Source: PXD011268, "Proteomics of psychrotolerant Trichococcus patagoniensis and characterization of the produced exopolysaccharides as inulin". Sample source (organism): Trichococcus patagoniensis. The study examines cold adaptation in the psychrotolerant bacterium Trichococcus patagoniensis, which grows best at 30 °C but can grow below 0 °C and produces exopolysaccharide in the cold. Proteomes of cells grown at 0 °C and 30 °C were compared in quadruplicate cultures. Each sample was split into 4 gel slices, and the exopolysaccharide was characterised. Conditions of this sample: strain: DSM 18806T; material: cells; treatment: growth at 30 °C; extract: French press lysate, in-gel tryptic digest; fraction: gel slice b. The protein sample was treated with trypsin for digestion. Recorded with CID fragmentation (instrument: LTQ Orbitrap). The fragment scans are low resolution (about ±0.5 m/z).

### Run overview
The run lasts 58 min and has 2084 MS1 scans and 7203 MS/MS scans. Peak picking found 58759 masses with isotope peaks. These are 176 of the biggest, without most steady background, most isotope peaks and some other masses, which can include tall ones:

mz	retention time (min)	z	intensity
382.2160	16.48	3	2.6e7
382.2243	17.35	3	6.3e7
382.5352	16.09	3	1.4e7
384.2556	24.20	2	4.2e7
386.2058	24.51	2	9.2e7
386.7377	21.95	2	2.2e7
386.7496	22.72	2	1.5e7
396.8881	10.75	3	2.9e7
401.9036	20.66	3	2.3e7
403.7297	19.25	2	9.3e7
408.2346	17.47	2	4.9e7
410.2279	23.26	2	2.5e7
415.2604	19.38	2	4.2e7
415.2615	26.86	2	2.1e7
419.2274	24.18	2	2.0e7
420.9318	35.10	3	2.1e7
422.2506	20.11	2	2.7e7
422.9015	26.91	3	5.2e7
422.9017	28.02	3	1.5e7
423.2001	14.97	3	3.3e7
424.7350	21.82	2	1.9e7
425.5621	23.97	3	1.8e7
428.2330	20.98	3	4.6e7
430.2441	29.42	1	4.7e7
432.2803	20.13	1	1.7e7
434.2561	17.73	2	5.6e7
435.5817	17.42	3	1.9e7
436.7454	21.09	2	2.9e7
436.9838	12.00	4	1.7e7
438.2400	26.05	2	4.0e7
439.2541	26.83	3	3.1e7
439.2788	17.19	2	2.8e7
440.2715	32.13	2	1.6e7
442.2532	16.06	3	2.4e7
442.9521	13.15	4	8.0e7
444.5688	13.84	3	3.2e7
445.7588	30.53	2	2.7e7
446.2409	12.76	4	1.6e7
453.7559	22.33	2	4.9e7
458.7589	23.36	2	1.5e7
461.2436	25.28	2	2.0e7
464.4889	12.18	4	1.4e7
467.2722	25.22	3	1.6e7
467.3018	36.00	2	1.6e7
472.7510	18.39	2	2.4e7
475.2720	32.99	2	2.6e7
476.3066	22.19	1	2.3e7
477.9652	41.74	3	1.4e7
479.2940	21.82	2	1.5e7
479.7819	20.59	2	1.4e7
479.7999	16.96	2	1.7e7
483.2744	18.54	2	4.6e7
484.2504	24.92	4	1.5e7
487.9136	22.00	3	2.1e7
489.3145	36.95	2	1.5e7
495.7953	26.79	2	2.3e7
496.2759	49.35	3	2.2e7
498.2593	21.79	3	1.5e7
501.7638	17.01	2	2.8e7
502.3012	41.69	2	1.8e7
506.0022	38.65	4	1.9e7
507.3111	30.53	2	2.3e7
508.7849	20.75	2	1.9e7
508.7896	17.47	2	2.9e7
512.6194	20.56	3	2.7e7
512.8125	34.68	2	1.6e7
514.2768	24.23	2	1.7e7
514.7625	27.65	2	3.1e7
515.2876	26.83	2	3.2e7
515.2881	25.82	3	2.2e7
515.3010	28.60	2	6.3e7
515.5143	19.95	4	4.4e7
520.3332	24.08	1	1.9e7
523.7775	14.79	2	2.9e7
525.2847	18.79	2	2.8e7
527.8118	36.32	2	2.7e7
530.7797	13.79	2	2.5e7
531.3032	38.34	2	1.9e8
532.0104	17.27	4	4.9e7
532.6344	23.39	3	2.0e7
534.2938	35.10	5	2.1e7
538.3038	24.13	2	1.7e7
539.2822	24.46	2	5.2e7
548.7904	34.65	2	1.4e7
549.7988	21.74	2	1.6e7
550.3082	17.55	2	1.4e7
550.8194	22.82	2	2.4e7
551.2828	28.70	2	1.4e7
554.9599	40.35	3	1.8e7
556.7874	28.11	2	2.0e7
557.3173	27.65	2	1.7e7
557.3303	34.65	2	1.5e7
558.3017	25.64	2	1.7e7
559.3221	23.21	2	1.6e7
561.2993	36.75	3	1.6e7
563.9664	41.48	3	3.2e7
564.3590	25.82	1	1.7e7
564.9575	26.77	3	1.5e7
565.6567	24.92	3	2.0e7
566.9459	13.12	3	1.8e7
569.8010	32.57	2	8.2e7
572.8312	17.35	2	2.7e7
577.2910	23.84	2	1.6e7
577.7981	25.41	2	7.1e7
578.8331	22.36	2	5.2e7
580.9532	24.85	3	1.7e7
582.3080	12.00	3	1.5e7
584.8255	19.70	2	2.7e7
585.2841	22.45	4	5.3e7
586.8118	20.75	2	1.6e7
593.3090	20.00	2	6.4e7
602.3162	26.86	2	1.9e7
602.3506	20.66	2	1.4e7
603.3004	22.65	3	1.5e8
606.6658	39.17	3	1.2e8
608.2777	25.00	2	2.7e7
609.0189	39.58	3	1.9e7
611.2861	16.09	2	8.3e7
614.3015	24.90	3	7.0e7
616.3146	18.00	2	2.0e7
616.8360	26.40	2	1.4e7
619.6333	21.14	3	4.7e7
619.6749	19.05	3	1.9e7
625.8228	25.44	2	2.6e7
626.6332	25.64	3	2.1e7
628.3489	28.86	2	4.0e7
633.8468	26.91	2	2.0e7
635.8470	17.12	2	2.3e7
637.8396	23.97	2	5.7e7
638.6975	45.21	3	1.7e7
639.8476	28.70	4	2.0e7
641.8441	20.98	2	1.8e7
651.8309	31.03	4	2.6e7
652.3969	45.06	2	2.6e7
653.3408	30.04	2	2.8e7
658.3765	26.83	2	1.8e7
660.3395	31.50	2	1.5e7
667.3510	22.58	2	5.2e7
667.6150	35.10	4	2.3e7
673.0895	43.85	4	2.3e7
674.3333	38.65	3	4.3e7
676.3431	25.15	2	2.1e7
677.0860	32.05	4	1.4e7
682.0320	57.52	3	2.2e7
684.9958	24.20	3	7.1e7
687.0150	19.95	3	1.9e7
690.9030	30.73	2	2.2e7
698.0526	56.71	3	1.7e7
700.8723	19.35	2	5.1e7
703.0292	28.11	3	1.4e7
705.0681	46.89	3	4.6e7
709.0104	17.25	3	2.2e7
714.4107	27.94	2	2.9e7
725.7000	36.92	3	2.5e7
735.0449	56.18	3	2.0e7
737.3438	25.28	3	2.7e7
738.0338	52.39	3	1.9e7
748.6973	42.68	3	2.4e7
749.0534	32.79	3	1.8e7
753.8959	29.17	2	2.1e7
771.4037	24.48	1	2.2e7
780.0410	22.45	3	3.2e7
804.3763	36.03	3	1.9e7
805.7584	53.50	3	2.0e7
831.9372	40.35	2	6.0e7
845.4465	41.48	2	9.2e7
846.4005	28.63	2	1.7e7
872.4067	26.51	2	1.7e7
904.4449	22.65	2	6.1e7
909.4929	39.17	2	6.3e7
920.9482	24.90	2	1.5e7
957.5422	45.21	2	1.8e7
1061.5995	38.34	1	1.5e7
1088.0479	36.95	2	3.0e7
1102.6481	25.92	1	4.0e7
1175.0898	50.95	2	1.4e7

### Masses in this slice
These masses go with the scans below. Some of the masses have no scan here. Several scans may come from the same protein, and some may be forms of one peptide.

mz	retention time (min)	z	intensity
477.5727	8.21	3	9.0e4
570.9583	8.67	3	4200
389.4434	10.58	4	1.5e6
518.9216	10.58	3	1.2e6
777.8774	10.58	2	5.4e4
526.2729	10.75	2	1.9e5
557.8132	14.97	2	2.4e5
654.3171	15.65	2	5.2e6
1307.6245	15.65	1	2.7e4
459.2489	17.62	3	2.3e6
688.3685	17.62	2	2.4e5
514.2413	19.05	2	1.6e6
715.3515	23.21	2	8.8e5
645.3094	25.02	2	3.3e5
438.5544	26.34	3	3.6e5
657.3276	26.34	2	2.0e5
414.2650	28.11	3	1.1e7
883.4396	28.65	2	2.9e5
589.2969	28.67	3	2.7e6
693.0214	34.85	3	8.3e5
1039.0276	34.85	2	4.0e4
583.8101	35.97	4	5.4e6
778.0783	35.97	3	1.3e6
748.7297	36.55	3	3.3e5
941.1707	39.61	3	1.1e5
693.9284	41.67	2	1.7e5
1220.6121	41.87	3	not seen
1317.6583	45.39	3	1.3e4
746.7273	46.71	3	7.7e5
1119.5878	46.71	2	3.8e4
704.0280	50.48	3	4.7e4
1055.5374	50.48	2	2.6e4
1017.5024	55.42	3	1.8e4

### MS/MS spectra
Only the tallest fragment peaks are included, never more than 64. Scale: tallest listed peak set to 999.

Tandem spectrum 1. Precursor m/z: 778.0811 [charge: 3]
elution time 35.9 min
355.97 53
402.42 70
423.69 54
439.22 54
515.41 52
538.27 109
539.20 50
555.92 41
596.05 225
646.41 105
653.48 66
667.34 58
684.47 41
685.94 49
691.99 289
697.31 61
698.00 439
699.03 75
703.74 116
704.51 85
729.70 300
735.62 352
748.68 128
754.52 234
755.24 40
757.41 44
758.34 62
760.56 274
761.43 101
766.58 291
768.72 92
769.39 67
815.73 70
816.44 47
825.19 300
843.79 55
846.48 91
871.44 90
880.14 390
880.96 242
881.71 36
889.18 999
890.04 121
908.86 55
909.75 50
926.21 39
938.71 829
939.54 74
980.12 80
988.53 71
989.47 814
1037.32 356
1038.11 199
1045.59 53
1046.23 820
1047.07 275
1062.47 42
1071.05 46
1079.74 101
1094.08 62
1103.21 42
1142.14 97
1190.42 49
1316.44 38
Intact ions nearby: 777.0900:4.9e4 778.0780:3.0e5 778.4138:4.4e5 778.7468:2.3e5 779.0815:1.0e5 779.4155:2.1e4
Interpretation: AGINTVQELTDKSEAEMIKVR (0.99)
Source protein: DNA-directed RNA polymerase subunit alpha (rpoA, A0A2T5IP77)
Fragment annotation:
402.42 y3
515.41 y4
646.41 y5
846.48 y7
1062.47 y9
596.05 y10++
653.48 y11++
703.74 y12++
760.56 y13++
825.19 y14++
889.18 y15++
938.71 y16++
989.47 y17++
1046.23 y18++
698.00 y18+++
735.62 y19+++
754.52 y20+++
684.47 b7
1079.74 b20++
757.41 y6-H2O
758.34 y6-NH3
1045.59 y9-NH3
880.14 y15-H2O++
439.22 b5-H2O
538.27 b6-H2O
667.34 b7-NH3

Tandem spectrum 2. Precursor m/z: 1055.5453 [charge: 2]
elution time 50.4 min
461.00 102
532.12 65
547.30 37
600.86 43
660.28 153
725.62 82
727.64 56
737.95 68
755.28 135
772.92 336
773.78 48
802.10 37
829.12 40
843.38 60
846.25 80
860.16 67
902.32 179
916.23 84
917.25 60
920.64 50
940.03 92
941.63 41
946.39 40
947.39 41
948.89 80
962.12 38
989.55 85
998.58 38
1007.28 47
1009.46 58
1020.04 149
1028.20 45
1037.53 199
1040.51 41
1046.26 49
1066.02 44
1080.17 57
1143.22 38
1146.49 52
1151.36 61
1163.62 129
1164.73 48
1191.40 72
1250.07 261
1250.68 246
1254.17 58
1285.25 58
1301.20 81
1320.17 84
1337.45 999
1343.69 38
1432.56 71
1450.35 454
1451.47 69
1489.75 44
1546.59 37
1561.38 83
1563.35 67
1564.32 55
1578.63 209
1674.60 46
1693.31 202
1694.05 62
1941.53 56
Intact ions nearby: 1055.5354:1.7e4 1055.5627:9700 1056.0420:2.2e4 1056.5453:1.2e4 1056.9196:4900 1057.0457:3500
Interpretation: APTFDQLSSNFEILETGIK (0.99)
Source protein: ATP synthase subunit beta (atpD, A0A2T5IN88)
Fragment annotation:
547.30 y5
902.32 y8
1163.62 y10
1250.68 y11
725.62 y13++
1578.63 y14
1020.04 y18++
532.12 b5
860.16 b8
947.39 b9
1146.49 y10-NH3
843.38 b8-NH3
1191.40 b11-NH3
1546.59 b14-NH3
1674.60 b15-H2O
660.28 y6 or b6
755.28 b7-H2O or y7-H2O
1337.45 y12 or b12
1450.35 b13 or y13
1046.26 p-H2O++
1164.73 y10 isotope

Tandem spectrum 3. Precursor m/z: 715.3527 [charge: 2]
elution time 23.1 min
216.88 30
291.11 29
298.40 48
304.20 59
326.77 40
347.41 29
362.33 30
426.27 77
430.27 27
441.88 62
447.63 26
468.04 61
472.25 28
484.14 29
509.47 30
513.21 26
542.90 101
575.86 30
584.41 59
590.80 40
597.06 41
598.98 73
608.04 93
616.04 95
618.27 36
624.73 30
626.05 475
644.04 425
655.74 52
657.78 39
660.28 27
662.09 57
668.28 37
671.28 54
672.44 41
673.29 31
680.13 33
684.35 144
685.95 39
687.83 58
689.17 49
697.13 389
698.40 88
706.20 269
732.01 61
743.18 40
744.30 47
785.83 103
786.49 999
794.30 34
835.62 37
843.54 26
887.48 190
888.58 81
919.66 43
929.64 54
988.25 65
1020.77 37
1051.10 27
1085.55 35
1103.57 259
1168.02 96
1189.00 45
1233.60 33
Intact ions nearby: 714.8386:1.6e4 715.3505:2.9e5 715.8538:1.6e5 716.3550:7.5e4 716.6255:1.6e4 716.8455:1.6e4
Interpretation: YYDTTPAGSIVSR (0.99)
Source protein: ATP-binding cassette subfamily B protein (C8U37_10918, A0A2T5IK98)
Fragment annotation:
618.27 y6
689.17 y7
786.49 y8
887.48 y9
988.25 y10
1103.57 y11
441.88 b3
542.90 b4
644.04 b5
671.28 y7-H2O
626.05 b5-H2O
616.04 a5
706.20 p-H2O++
888.58 y9 isotope

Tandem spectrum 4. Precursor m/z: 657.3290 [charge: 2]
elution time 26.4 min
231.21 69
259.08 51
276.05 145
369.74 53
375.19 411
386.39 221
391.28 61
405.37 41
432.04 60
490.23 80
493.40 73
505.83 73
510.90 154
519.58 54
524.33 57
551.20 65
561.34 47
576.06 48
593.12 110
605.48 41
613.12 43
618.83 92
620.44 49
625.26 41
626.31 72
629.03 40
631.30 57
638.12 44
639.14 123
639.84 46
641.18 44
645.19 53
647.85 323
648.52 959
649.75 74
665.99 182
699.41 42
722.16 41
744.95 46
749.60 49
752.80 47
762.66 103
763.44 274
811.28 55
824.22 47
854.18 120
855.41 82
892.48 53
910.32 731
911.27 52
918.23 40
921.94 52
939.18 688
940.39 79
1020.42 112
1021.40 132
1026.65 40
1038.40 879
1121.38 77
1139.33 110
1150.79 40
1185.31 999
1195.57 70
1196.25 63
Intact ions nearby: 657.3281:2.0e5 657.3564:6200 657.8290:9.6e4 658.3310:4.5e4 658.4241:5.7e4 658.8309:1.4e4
Interpretation: KFQFDSADSLR (0.99)
Source protein: Glycosyltransferase involved in cell wall biosynthesis (C8U37_10237, A0A2T5IQ29)
Fragment annotation:
375.19 y3
490.23 y4
763.44 y7
910.32 y8
1038.40 y9
1185.31 y10
593.12 y10++
276.05 b2
551.20 b4
665.99 b5
824.22 b7
939.18 b8
1139.33 b10
1020.42 y9-H2O
1021.40 y9-NH3
510.90 y9-H2O++
259.08 b2-NH3
1121.38 b10-H2O
648.52 p-H2O++
911.27 y8 isotope

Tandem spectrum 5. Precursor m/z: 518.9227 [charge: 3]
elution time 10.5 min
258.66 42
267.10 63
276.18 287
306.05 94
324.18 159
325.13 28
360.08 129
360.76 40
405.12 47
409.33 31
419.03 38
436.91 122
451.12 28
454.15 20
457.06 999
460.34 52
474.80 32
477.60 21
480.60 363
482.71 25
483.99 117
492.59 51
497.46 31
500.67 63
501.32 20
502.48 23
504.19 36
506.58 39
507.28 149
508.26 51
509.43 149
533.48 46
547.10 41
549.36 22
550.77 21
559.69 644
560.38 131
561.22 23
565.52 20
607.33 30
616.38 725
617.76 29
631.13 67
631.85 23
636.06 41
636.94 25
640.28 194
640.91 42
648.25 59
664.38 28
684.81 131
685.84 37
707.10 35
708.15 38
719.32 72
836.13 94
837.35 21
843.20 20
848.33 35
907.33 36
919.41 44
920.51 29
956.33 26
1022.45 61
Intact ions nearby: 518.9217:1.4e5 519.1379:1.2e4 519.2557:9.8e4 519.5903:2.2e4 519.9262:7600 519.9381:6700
Interpretation: DAHIAQAEADKETR (0.99)
Source protein: Flotillin (C8U37_10422, A0A2T5INH4)
Fragment annotation:
276.18 y2
405.12 y3
648.25 y5
719.32 y6
360.08 y6++
848.33 y7
919.41 y8
460.34 y8++
559.69 y10++
616.38 y11++
684.81 y12++
457.06 y12+++
480.60 y13+++
324.18 b3
907.33 b9
1022.45 b10
640.28 b12++
306.05 b3-H2O
920.51 y8 isotope

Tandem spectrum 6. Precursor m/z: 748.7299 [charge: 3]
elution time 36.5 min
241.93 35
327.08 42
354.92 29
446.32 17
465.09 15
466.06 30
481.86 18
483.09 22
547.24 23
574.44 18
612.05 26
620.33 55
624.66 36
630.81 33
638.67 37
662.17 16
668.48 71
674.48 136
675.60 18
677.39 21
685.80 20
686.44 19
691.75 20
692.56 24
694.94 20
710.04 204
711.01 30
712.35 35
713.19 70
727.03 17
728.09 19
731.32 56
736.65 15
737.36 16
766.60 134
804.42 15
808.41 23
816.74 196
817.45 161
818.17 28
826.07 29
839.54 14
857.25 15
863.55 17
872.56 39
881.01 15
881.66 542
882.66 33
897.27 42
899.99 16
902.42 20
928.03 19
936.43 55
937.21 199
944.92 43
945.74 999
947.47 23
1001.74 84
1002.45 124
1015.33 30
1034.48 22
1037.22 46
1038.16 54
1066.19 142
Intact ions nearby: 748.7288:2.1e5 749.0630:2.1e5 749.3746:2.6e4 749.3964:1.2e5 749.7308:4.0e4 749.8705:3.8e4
Interpretation: LGAIQETLAAEITEEKTSPSR (0.99)
Source protein: Flotillin (C8U37_10422, A0A2T5INH4)
Fragment annotation:
547.24 y5
1034.48 y9
674.48 y12++
710.04 y13++
766.60 y14++
816.74 y15++
881.66 y16++
945.74 y17++
1002.45 y18++
1066.19 y20++

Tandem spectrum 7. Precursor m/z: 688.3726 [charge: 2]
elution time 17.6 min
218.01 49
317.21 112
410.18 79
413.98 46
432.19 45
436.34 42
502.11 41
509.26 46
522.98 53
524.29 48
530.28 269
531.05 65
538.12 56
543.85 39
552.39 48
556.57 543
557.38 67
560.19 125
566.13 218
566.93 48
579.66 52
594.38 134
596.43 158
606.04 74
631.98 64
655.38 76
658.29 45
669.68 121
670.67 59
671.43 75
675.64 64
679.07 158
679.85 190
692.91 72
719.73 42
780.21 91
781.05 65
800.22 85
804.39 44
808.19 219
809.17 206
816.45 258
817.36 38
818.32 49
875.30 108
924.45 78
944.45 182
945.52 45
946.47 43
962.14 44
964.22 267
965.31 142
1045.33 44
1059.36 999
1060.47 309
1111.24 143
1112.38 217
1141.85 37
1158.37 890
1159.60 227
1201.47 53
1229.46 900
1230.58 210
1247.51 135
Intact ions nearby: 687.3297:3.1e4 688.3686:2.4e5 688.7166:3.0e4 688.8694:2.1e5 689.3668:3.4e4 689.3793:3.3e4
Interpretation: LAAFRQEQDVAK (0.99)
Source protein: Flotillin (C8U37_10422, A0A2T5INH4)
Fragment annotation:
218.01 y2
317.21 y3
432.19 y4
560.19 y5
596.43 y10++
816.45 b7
944.45 b8
1059.36 b9
530.28 b9++
1158.37 b10
1229.46 b11
800.22 y7-NH3
679.07 p-H2O++
945.52 b8 isotope
1060.47 b9 isotope
1230.58 b11 isotope

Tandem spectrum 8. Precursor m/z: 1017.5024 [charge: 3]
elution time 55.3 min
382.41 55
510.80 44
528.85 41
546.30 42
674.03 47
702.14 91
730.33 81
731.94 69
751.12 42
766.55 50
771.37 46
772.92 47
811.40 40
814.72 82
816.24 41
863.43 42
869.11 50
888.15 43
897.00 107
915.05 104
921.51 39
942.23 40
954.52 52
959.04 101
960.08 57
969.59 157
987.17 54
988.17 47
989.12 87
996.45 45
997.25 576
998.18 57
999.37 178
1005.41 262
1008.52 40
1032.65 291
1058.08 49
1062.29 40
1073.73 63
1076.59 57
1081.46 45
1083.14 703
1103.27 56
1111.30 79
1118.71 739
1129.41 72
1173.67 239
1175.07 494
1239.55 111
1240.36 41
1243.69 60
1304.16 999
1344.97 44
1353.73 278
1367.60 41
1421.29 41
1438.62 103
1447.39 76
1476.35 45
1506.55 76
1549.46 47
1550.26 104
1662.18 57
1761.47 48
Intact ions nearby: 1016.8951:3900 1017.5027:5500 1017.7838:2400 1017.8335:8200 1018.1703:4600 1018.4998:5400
Interpretation: VGSTVEEIATAAEQYLSKPTEDLENEAR (0.99)
Source protein: Flotillin (C8U37_10422, A0A2T5INH4)
Fragment annotation:
1173.67 y10
897.00 y15++
997.25 y17++
1032.65 y18++
1083.14 y19++
1118.71 y20++
1175.07 y21++
1239.55 y22++
1304.16 y23++
1353.73 y24++
1476.35 y27++
702.14 b7
1129.41 b12
1549.46 b15
1103.27 b21++
1438.62 b27++ or y26-H2O++

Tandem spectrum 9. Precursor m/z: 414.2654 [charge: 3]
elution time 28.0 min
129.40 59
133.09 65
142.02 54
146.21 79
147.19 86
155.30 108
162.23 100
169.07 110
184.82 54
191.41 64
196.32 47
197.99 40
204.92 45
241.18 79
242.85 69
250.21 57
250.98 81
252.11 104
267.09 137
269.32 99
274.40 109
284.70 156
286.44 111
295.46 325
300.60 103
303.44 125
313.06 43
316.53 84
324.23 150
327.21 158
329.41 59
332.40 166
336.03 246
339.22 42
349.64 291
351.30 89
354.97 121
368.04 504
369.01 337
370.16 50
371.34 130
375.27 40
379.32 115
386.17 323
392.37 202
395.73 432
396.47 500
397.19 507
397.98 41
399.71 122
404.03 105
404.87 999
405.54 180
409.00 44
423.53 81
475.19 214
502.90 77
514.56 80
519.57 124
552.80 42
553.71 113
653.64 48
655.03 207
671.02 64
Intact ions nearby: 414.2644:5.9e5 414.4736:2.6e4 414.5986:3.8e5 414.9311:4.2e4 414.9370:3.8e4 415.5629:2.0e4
Interpretation: not identified

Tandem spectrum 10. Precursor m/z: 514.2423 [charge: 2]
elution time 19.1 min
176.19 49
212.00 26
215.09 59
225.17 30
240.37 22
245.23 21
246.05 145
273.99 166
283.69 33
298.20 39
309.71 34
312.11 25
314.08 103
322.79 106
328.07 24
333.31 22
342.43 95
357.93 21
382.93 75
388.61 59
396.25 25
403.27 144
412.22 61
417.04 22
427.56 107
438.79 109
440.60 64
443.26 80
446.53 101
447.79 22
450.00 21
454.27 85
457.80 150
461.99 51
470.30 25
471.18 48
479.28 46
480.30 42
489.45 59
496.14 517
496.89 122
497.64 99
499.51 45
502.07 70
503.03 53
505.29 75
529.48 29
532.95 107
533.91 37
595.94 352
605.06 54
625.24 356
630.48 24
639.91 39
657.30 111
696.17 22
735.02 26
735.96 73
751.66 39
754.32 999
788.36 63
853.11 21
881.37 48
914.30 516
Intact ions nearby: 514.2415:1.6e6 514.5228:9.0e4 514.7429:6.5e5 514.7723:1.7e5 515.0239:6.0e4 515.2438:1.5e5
Interpretation: IC(cam)EDSLYK (0.98)
Source protein: Glycosyltransferase involved in cell wall biosynthesis (C8U37_10237, A0A2T5IQ29)
Fragment annotation:
625.24 y5
754.32 y6
914.30 y7
457.80 y7++
273.99 b2
403.27 b3
605.06 b5
881.37 b7
246.05 a2

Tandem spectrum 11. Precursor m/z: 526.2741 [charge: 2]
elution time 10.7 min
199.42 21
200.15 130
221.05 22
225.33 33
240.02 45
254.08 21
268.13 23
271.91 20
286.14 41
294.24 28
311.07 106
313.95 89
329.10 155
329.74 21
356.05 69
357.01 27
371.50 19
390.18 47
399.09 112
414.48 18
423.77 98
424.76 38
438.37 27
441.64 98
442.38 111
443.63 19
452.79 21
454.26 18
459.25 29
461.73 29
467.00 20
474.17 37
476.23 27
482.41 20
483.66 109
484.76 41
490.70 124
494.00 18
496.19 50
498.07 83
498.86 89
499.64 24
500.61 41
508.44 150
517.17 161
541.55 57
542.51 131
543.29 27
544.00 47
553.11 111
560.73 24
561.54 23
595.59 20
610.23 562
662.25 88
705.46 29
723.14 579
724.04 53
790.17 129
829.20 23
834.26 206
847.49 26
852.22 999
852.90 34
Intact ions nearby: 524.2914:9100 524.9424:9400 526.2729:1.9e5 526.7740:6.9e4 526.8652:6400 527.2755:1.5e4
Interpretation: AKELGYKGGE (0.99)
Source protein: ATP synthase subunit beta (atpD, A0A2T5IN88)
Fragment annotation:
390.18 y4
553.11 y5
610.23 y6
723.14 y7
852.22 y8
490.70 y9++
200.15 b2
329.10 b3
442.38 b4
662.25 b6
790.17 b7
847.49 b8
834.26 y8-H2O
311.07 b3-H2O
517.17 p-H2O++
724.04 y7 isotope

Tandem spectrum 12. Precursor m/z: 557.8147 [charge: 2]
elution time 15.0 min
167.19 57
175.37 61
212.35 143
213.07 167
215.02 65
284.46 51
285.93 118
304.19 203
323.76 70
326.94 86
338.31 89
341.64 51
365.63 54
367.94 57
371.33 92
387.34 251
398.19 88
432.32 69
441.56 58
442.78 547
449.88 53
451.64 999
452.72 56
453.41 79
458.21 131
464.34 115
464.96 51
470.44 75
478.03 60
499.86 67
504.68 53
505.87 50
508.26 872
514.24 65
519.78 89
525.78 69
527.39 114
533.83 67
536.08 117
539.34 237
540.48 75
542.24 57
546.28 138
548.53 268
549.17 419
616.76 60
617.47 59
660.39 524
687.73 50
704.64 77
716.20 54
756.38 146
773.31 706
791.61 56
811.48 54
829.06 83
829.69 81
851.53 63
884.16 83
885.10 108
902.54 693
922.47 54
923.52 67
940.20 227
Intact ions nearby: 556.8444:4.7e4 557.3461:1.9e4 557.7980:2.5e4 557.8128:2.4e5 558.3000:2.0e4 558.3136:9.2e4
Interpretation: VLELNNKER (0.99)
Source protein: Glycosyltransferase involved in cell wall biosynthesis (C8U37_10237, A0A2T5IQ29)
Fragment annotation:
304.19 y2
432.32 y3
546.28 y4
660.39 y5
773.31 y6
387.34 y6++
902.54 y7
451.64 y7++
508.26 y8++
213.07 b2
811.48 b7
756.38 y6-NH3
442.78 y7-H2O++
922.47 b8-H2O
923.52 b8-NH3
549.17 p-H2O++

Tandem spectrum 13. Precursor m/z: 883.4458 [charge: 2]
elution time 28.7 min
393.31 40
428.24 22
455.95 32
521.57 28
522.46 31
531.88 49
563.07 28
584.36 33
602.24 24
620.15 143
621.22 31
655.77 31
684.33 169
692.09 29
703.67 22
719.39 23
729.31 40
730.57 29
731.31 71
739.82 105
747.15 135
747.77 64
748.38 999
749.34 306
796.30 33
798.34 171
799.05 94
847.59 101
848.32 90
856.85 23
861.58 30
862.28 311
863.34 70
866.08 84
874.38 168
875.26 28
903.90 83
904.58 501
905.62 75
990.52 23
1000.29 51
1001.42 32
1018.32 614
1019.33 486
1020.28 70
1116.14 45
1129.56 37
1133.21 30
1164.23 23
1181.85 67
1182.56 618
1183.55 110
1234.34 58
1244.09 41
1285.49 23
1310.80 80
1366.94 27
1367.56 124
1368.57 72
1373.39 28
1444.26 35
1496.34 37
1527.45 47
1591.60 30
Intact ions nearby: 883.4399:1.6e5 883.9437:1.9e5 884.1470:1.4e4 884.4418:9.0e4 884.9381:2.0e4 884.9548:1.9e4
Interpretation: GIVEGKYDGVPEEAFR (0.99)
Source protein: ATP synthase subunit beta (atpD, A0A2T5IN88)
Fragment annotation:
393.31 y3
748.38 y6
847.59 y7
904.58 y8
1182.56 y10
1310.80 y11
655.77 y11++
1367.56 y12
684.33 y12++
798.34 y14++
584.36 b6
747.15 b7
862.28 b8
1018.32 b10
1591.60 b15
731.31 y6-NH3
739.82 y13-H2O++
729.31 b7-H2O
428.24 a5
719.39 a7
990.52 a10
874.38 p-H2O++
749.34 y6 isotope
863.34 b8 isotope
905.62 y8 isotope
1183.55 y10 isotope
1368.57 y12 isotope

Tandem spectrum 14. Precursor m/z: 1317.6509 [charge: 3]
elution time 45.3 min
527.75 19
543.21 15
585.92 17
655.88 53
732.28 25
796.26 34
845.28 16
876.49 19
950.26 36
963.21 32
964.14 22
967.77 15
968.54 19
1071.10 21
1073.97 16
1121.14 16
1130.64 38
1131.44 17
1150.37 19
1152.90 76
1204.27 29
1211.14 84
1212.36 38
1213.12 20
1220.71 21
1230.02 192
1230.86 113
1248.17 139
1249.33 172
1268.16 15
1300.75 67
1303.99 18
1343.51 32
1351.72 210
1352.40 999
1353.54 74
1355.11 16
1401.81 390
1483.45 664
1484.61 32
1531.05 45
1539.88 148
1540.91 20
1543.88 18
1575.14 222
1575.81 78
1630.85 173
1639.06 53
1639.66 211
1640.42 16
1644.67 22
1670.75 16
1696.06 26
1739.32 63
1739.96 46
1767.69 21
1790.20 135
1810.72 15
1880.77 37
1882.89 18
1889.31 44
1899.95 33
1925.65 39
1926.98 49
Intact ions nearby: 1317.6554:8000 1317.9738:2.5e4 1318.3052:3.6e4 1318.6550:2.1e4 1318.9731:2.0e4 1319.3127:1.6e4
Interpretation: DGSITSIQAIYVPADDYTDPAPATTFAHLDATTNLER (0.90)
Source protein: ATP synthase subunit beta (atpD, A0A2T5IN88)
Fragment annotation:
1352.40 y25++
1401.81 y26++
1483.45 y27++
1539.88 y28++
1575.14 y29++
1639.66 y30++
1696.06 y31++
1739.32 y32++
1790.20 y33++
1767.69 b34++
1220.71 a12

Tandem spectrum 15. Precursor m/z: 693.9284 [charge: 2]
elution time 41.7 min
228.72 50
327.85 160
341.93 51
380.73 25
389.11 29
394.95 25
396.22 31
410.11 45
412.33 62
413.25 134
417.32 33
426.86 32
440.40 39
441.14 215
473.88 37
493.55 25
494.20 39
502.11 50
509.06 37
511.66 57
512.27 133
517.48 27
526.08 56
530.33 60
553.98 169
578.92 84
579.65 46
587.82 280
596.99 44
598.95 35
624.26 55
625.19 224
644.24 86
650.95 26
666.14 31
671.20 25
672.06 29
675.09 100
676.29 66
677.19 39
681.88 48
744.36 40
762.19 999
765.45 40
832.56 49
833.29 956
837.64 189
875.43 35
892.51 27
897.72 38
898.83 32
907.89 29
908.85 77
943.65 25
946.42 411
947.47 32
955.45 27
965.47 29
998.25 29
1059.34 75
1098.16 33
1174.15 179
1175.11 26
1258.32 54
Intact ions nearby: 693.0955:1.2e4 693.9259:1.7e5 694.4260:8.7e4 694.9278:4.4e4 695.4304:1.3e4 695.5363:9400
Interpretation: VIDLLAPYLKGGK (0.99)
Source protein: ATP synthase subunit beta (atpD, A0A2T5IN88)
Fragment annotation:
389.11 y4
502.11 y5
762.19 y7
833.29 y8
946.42 y9
1059.34 y10
587.82 y11++
644.24 y12++
327.85 b3
441.14 b4
553.98 b5
625.19 b6
998.25 b9
578.92 y11-H2O++
413.25 a4
526.08 a5
947.47 y9 isotope

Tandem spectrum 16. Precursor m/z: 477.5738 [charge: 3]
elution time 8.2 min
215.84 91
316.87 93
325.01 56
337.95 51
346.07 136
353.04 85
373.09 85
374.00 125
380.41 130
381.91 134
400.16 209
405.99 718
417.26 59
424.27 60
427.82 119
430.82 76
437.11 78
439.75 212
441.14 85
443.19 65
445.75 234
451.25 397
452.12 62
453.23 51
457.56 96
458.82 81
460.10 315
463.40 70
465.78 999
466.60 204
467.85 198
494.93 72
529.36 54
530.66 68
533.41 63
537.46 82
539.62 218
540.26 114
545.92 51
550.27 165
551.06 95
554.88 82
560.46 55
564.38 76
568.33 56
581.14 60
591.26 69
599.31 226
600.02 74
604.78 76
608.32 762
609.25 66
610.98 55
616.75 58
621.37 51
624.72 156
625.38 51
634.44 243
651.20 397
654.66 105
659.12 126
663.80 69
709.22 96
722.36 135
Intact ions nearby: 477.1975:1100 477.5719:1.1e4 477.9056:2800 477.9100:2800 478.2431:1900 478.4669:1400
Interpretation: NTHIDKATGNTMK (0.99)
Source protein: Flotillin (C8U37_10422, A0A2T5INH4)
Fragment annotation:
550.27 y5
651.20 y6
722.36 y7
540.26 y10++
608.32 y11++
405.99 y11+++
659.12 y12++
439.75 y12+++
581.14 b5
709.22 b6
441.14 b8++

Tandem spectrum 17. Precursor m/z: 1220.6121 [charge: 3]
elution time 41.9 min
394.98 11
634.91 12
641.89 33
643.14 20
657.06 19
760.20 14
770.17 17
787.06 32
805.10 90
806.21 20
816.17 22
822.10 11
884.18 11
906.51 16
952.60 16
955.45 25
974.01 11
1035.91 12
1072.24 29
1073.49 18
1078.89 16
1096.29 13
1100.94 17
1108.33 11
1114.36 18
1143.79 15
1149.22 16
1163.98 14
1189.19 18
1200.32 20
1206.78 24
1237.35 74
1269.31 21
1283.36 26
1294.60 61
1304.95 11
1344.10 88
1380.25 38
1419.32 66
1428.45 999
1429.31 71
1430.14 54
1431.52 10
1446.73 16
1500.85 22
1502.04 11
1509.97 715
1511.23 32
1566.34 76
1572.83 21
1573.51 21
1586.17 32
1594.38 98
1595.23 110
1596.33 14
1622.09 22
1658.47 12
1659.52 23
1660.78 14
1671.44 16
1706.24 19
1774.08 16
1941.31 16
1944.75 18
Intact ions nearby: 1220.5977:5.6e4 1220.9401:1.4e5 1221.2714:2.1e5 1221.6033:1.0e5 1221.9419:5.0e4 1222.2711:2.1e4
Interpretation: LTEQGIYPAVDPLASSSSALSPEIVGDEHYDVATK (0.90)
Source protein: ATP synthase subunit beta (atpD, A0A2T5IN88)
Fragment annotation:
1659.52 y15
1237.35 y24++
1294.60 y25++
1344.10 y26++
1428.45 y28++
1509.97 y29++
1566.34 y30++
1595.23 y31++
641.89 b6
805.10 b7
1072.24 b10
1622.09 b31++
816.17 y7-NH3
806.21 b7 isotope

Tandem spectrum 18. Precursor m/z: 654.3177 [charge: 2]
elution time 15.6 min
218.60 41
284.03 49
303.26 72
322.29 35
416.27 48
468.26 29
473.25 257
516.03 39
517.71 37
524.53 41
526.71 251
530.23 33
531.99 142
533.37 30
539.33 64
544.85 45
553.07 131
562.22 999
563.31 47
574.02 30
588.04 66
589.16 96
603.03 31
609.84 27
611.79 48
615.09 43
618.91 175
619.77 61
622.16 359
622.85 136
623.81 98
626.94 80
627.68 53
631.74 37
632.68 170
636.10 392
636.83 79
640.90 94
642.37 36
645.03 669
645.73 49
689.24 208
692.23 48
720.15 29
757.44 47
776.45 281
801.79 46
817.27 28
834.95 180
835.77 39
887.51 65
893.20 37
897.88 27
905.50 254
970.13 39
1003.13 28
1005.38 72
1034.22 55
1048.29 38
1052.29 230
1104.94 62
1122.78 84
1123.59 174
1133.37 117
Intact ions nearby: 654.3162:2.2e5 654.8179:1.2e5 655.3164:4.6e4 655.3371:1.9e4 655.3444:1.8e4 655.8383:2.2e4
Interpretation: AIAM(ox)ESTDGLQR (0.99)
Source protein: ATP synthase subunit beta (atpD, A0A2T5IN88)
Fragment annotation:
303.26 y2
416.27 y3
473.25 y4
588.04 y5
689.24 y6
776.45 y7
905.50 y8
1052.29 y9
526.71 y9++
1123.59 y10
562.22 y10++
618.91 y11++
531.99 b5
720.15 b7
1005.38 b10
1133.37 b11
817.27 b8-H2O
692.23 a7
645.03 p-H2O++

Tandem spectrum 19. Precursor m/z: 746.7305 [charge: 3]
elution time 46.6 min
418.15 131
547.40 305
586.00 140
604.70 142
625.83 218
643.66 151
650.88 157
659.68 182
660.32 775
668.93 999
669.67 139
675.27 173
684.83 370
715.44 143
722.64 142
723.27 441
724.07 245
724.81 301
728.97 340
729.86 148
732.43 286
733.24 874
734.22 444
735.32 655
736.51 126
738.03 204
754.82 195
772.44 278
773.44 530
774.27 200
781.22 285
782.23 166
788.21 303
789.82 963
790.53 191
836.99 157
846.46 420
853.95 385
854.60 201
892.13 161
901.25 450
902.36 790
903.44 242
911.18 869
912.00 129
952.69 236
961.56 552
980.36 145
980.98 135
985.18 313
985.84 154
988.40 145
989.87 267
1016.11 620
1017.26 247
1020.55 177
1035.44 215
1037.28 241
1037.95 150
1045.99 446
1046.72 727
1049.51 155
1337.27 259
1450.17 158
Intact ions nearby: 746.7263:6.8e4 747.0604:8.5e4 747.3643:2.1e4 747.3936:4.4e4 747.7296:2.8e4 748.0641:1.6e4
Relative to scan 2, this peptide measures about 128.09 Da heavier. Recurring here: that scan's y5 and y8. Moved by the same mass: that scan's b8 to 988.40 (b9 here).
Interpretation: KAPTFDQLSSNFEILETGIK (0.99)
Source protein: ATP synthase subunit beta (atpD, A0A2T5IN88)
Fragment annotation:
418.15 y4
547.40 y5
773.44 y7
902.36 y8
1049.51 y9
625.83 y11++
669.67 y12++
788.21 b7
901.25 b8
988.40 b9
668.93 b12++
733.24 b13++
846.46 b15++
911.18 b16++
961.56 b17++
989.87 b18++
1046.72 b19++
980.98 b18-H2O++
660.32 y6 or b6
789.82 y14++ or b14++
774.27 y7 isotope
903.44 y8 isotope

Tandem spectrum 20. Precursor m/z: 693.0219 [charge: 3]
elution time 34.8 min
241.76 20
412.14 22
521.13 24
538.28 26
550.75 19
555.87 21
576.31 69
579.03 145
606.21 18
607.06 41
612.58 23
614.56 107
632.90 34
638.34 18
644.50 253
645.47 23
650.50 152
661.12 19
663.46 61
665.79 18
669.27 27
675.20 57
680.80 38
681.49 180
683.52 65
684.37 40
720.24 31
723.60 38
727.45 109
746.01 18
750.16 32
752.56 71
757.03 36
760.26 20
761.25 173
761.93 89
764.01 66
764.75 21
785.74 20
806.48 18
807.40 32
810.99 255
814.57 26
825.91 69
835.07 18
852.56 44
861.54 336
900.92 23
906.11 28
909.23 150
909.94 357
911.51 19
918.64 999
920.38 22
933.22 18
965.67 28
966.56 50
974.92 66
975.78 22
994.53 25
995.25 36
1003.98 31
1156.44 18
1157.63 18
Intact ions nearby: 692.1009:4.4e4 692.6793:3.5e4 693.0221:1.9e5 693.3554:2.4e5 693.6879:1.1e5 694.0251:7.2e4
Compared with scan 1, this peptide measures about 255.18 Da lighter. Shifted by that mass, divided by the ion's charge: that scan's y9 to 807.40 (y7 here), y12++ to 576.31 (y10++ here), y13++ to 632.90 (y11++ here), y15++ to 761.25 (y13++ here), y16++ to 810.99 (y14++ here).
Interpretation: AGINTVQELTDKSEAEMIK (0.99)
Source protein: DNA-directed RNA polymerase subunit alpha (rpoA, A0A2T5IP77)
Fragment annotation:
720.24 y6
807.40 y7
576.31 y10++
632.90 y11++
761.25 y13++
810.99 y14++
861.54 y15++
918.64 y16++
974.92 y17++
650.50 y17+++
538.28 b6-H2O
909.23 b17++ or y16-H2O++

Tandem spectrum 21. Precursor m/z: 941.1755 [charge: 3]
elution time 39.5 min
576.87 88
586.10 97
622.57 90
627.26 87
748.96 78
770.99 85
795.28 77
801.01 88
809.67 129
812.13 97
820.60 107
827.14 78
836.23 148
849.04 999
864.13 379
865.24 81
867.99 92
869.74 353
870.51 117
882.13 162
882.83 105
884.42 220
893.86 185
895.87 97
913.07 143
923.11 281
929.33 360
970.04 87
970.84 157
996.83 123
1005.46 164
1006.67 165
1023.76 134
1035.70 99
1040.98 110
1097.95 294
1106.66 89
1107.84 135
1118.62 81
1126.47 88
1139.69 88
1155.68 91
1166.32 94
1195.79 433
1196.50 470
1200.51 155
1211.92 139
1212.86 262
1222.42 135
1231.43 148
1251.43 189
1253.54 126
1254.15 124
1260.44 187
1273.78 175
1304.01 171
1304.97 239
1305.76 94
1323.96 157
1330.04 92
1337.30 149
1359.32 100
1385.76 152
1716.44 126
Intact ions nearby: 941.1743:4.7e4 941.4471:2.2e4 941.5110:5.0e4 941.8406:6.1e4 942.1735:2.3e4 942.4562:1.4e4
Interpretation: VLSVLDNAELAPSQPKDSELEIIQGR (0.90)
Source protein: ATP-binding cassette subfamily B protein (C8U37_10918, A0A2T5IK98)
Fragment annotation:
849.04 y15++
884.42 y16++
1005.46 y18++
1040.98 y19++
1097.95 y20++
1155.68 y21++
770.99 y21+++
627.26 b6
1118.62 b21++
795.28 b8-NH3
1166.32 b22-H2O++

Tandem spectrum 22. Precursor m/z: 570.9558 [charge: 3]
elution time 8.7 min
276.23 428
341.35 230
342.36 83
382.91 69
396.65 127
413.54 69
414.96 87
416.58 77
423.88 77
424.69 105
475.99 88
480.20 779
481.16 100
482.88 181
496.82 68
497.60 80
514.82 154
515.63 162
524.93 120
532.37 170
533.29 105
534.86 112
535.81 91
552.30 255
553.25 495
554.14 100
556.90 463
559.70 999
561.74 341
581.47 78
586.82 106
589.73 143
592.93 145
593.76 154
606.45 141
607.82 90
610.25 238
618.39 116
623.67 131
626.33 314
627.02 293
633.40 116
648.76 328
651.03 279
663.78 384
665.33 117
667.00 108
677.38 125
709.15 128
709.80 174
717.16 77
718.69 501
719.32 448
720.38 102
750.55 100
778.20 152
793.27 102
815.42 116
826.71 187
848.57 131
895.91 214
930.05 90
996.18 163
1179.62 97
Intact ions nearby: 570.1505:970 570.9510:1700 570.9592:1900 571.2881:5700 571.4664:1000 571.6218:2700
Against scan 5, the neutral mass is about 156.10 Da heavier. Recurring here: scan 5's y2, y6, y7 and y10++. Moved by the same mass, divided by the ion's charge: that scan's b3 to 480.20 (b4 here), b12++ to 718.69 (b13++ here).
Interpretation: RDAHIAQAEADKETR (0.99)
Source protein: Flotillin (C8U37_10422, A0A2T5INH4)
Fragment annotation:
276.23 y2
719.32 y6
848.57 y7
424.69 y7++
559.70 y10++
778.20 y14++
480.20 b4
396.65 b7++
496.82 b9++
532.37 b10++
589.73 b11++
718.69 b13++
416.58 y7-NH3++
481.16 b4 isotope

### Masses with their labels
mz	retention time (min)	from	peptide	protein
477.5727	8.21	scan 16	NTHIDKATGNTMK	Flotillin (A0A2T5INH4)
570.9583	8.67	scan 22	RDAHIAQAEADKETR	Flotillin (A0A2T5INH4)
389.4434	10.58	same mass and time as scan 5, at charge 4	DAHIAQAEADKETR	Flotillin (A0A2T5INH4)
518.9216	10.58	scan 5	DAHIAQAEADKETR	Flotillin (A0A2T5INH4)
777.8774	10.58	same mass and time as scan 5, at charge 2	DAHIAQAEADKETR	Flotillin (A0A2T5INH4)
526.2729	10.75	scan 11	AKELGYKGGE	atpD
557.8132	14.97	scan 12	VLELNNKER	Glycosyltransferase involved in cell wall biosynthesis (A0A2T5IQ29)
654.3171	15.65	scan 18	AIAM(ox)ESTDGLQR	atpD
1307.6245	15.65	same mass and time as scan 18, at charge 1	AIAM(ox)ESTDGLQR	atpD
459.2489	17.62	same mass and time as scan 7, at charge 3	LAAFRQEQDVAK	Flotillin (A0A2T5INH4)
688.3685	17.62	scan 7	LAAFRQEQDVAK	Flotillin (A0A2T5INH4)
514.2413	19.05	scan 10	IC(cam)EDSLYK	Glycosyltransferase involved in cell wall biosynthesis (A0A2T5IQ29)
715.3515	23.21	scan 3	YYDTTPAGSIVSR	ATP-binding cassette subfamily B protein (A0A2T5IK98)
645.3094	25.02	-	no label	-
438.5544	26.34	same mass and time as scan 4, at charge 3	KFQFDSADSLR	Glycosyltransferase involved in cell wall biosynthesis (A0A2T5IQ29)
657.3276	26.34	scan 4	KFQFDSADSLR	Glycosyltransferase involved in cell wall biosynthesis (A0A2T5IQ29)
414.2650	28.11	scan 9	no label	-
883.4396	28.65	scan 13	GIVEGKYDGVPEEAFR	atpD
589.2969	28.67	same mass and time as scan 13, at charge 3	GIVEGKYDGVPEEAFR	atpD
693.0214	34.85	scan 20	AGINTVQELTDKSEAEMIK	rpoA
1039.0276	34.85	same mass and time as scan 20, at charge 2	AGINTVQELTDKSEAEMIK	rpoA
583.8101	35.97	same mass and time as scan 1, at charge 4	AGINTVQELTDKSEAEMIKVR	rpoA
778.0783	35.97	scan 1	AGINTVQELTDKSEAEMIKVR	rpoA
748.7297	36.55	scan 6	LGAIQETLAAEITEEKTSPSR	Flotillin (A0A2T5INH4)
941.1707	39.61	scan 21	VLSVLDNAELAPSQPKDSELEIIQGR	ATP-binding cassette subfamily B protein (A0A2T5IK98)
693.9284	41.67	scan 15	VIDLLAPYLKGGK	atpD
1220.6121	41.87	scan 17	LTEQGIYPAVDPLASSSSALSPEIVGDEHYDVATK	atpD
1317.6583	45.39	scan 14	DGSITSIQAIYVPADDYTDPAPATTFAHLDATTNLER	atpD
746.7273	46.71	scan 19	KAPTFDQLSSNFEILETGIK	atpD
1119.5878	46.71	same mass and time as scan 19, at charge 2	KAPTFDQLSSNFEILETGIK	atpD
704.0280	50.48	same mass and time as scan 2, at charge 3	APTFDQLSSNFEILETGIK	atpD
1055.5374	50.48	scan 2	APTFDQLSSNFEILETGIK	atpD
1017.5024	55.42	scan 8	VGSTVEEIATAAEQYLSKPTEDLENEAR	Flotillin (A0A2T5INH4)

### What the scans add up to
- Scans 1 and 20: 2 peptides of DNA-directed RNA polymerase subunit alpha (rpoA, A0A2T5IP77). These scans cover residues 269-289 of its 314 residues.
- Scans 2, 11, 13, 14, 15, 17, 18 and 19: 8 peptides of ATP synthase subunit beta (atpD, A0A2T5IN88). These scans cover residues 63-74, 123-155, 299-335, 337-371, 441-456 and 468-477 of its 477 residues.
- Scans 3 and 21: 2 peptides of ATP-binding cassette subfamily B protein (C8U37_10918, A0A2T5IK98). These scans cover residues 123-135 and 326-351 of its 591 residues.
- Scans 4, 10 and 12: 3 peptides of Glycosyltransferase involved in cell wall biosynthesis (C8U37_10237, A0A2T5IQ29). These scans cover residues 133-140, 190-198 and 345-355 of its 396 residues.
- Scans 5, 6, 7, 8, 16 and 22: 6 peptides of Flotillin (C8U37_10422, A0A2T5INH4). These scans cover residues 49-61, 112-139, 212-226, 258-269 and 471-491 of its 503 residues.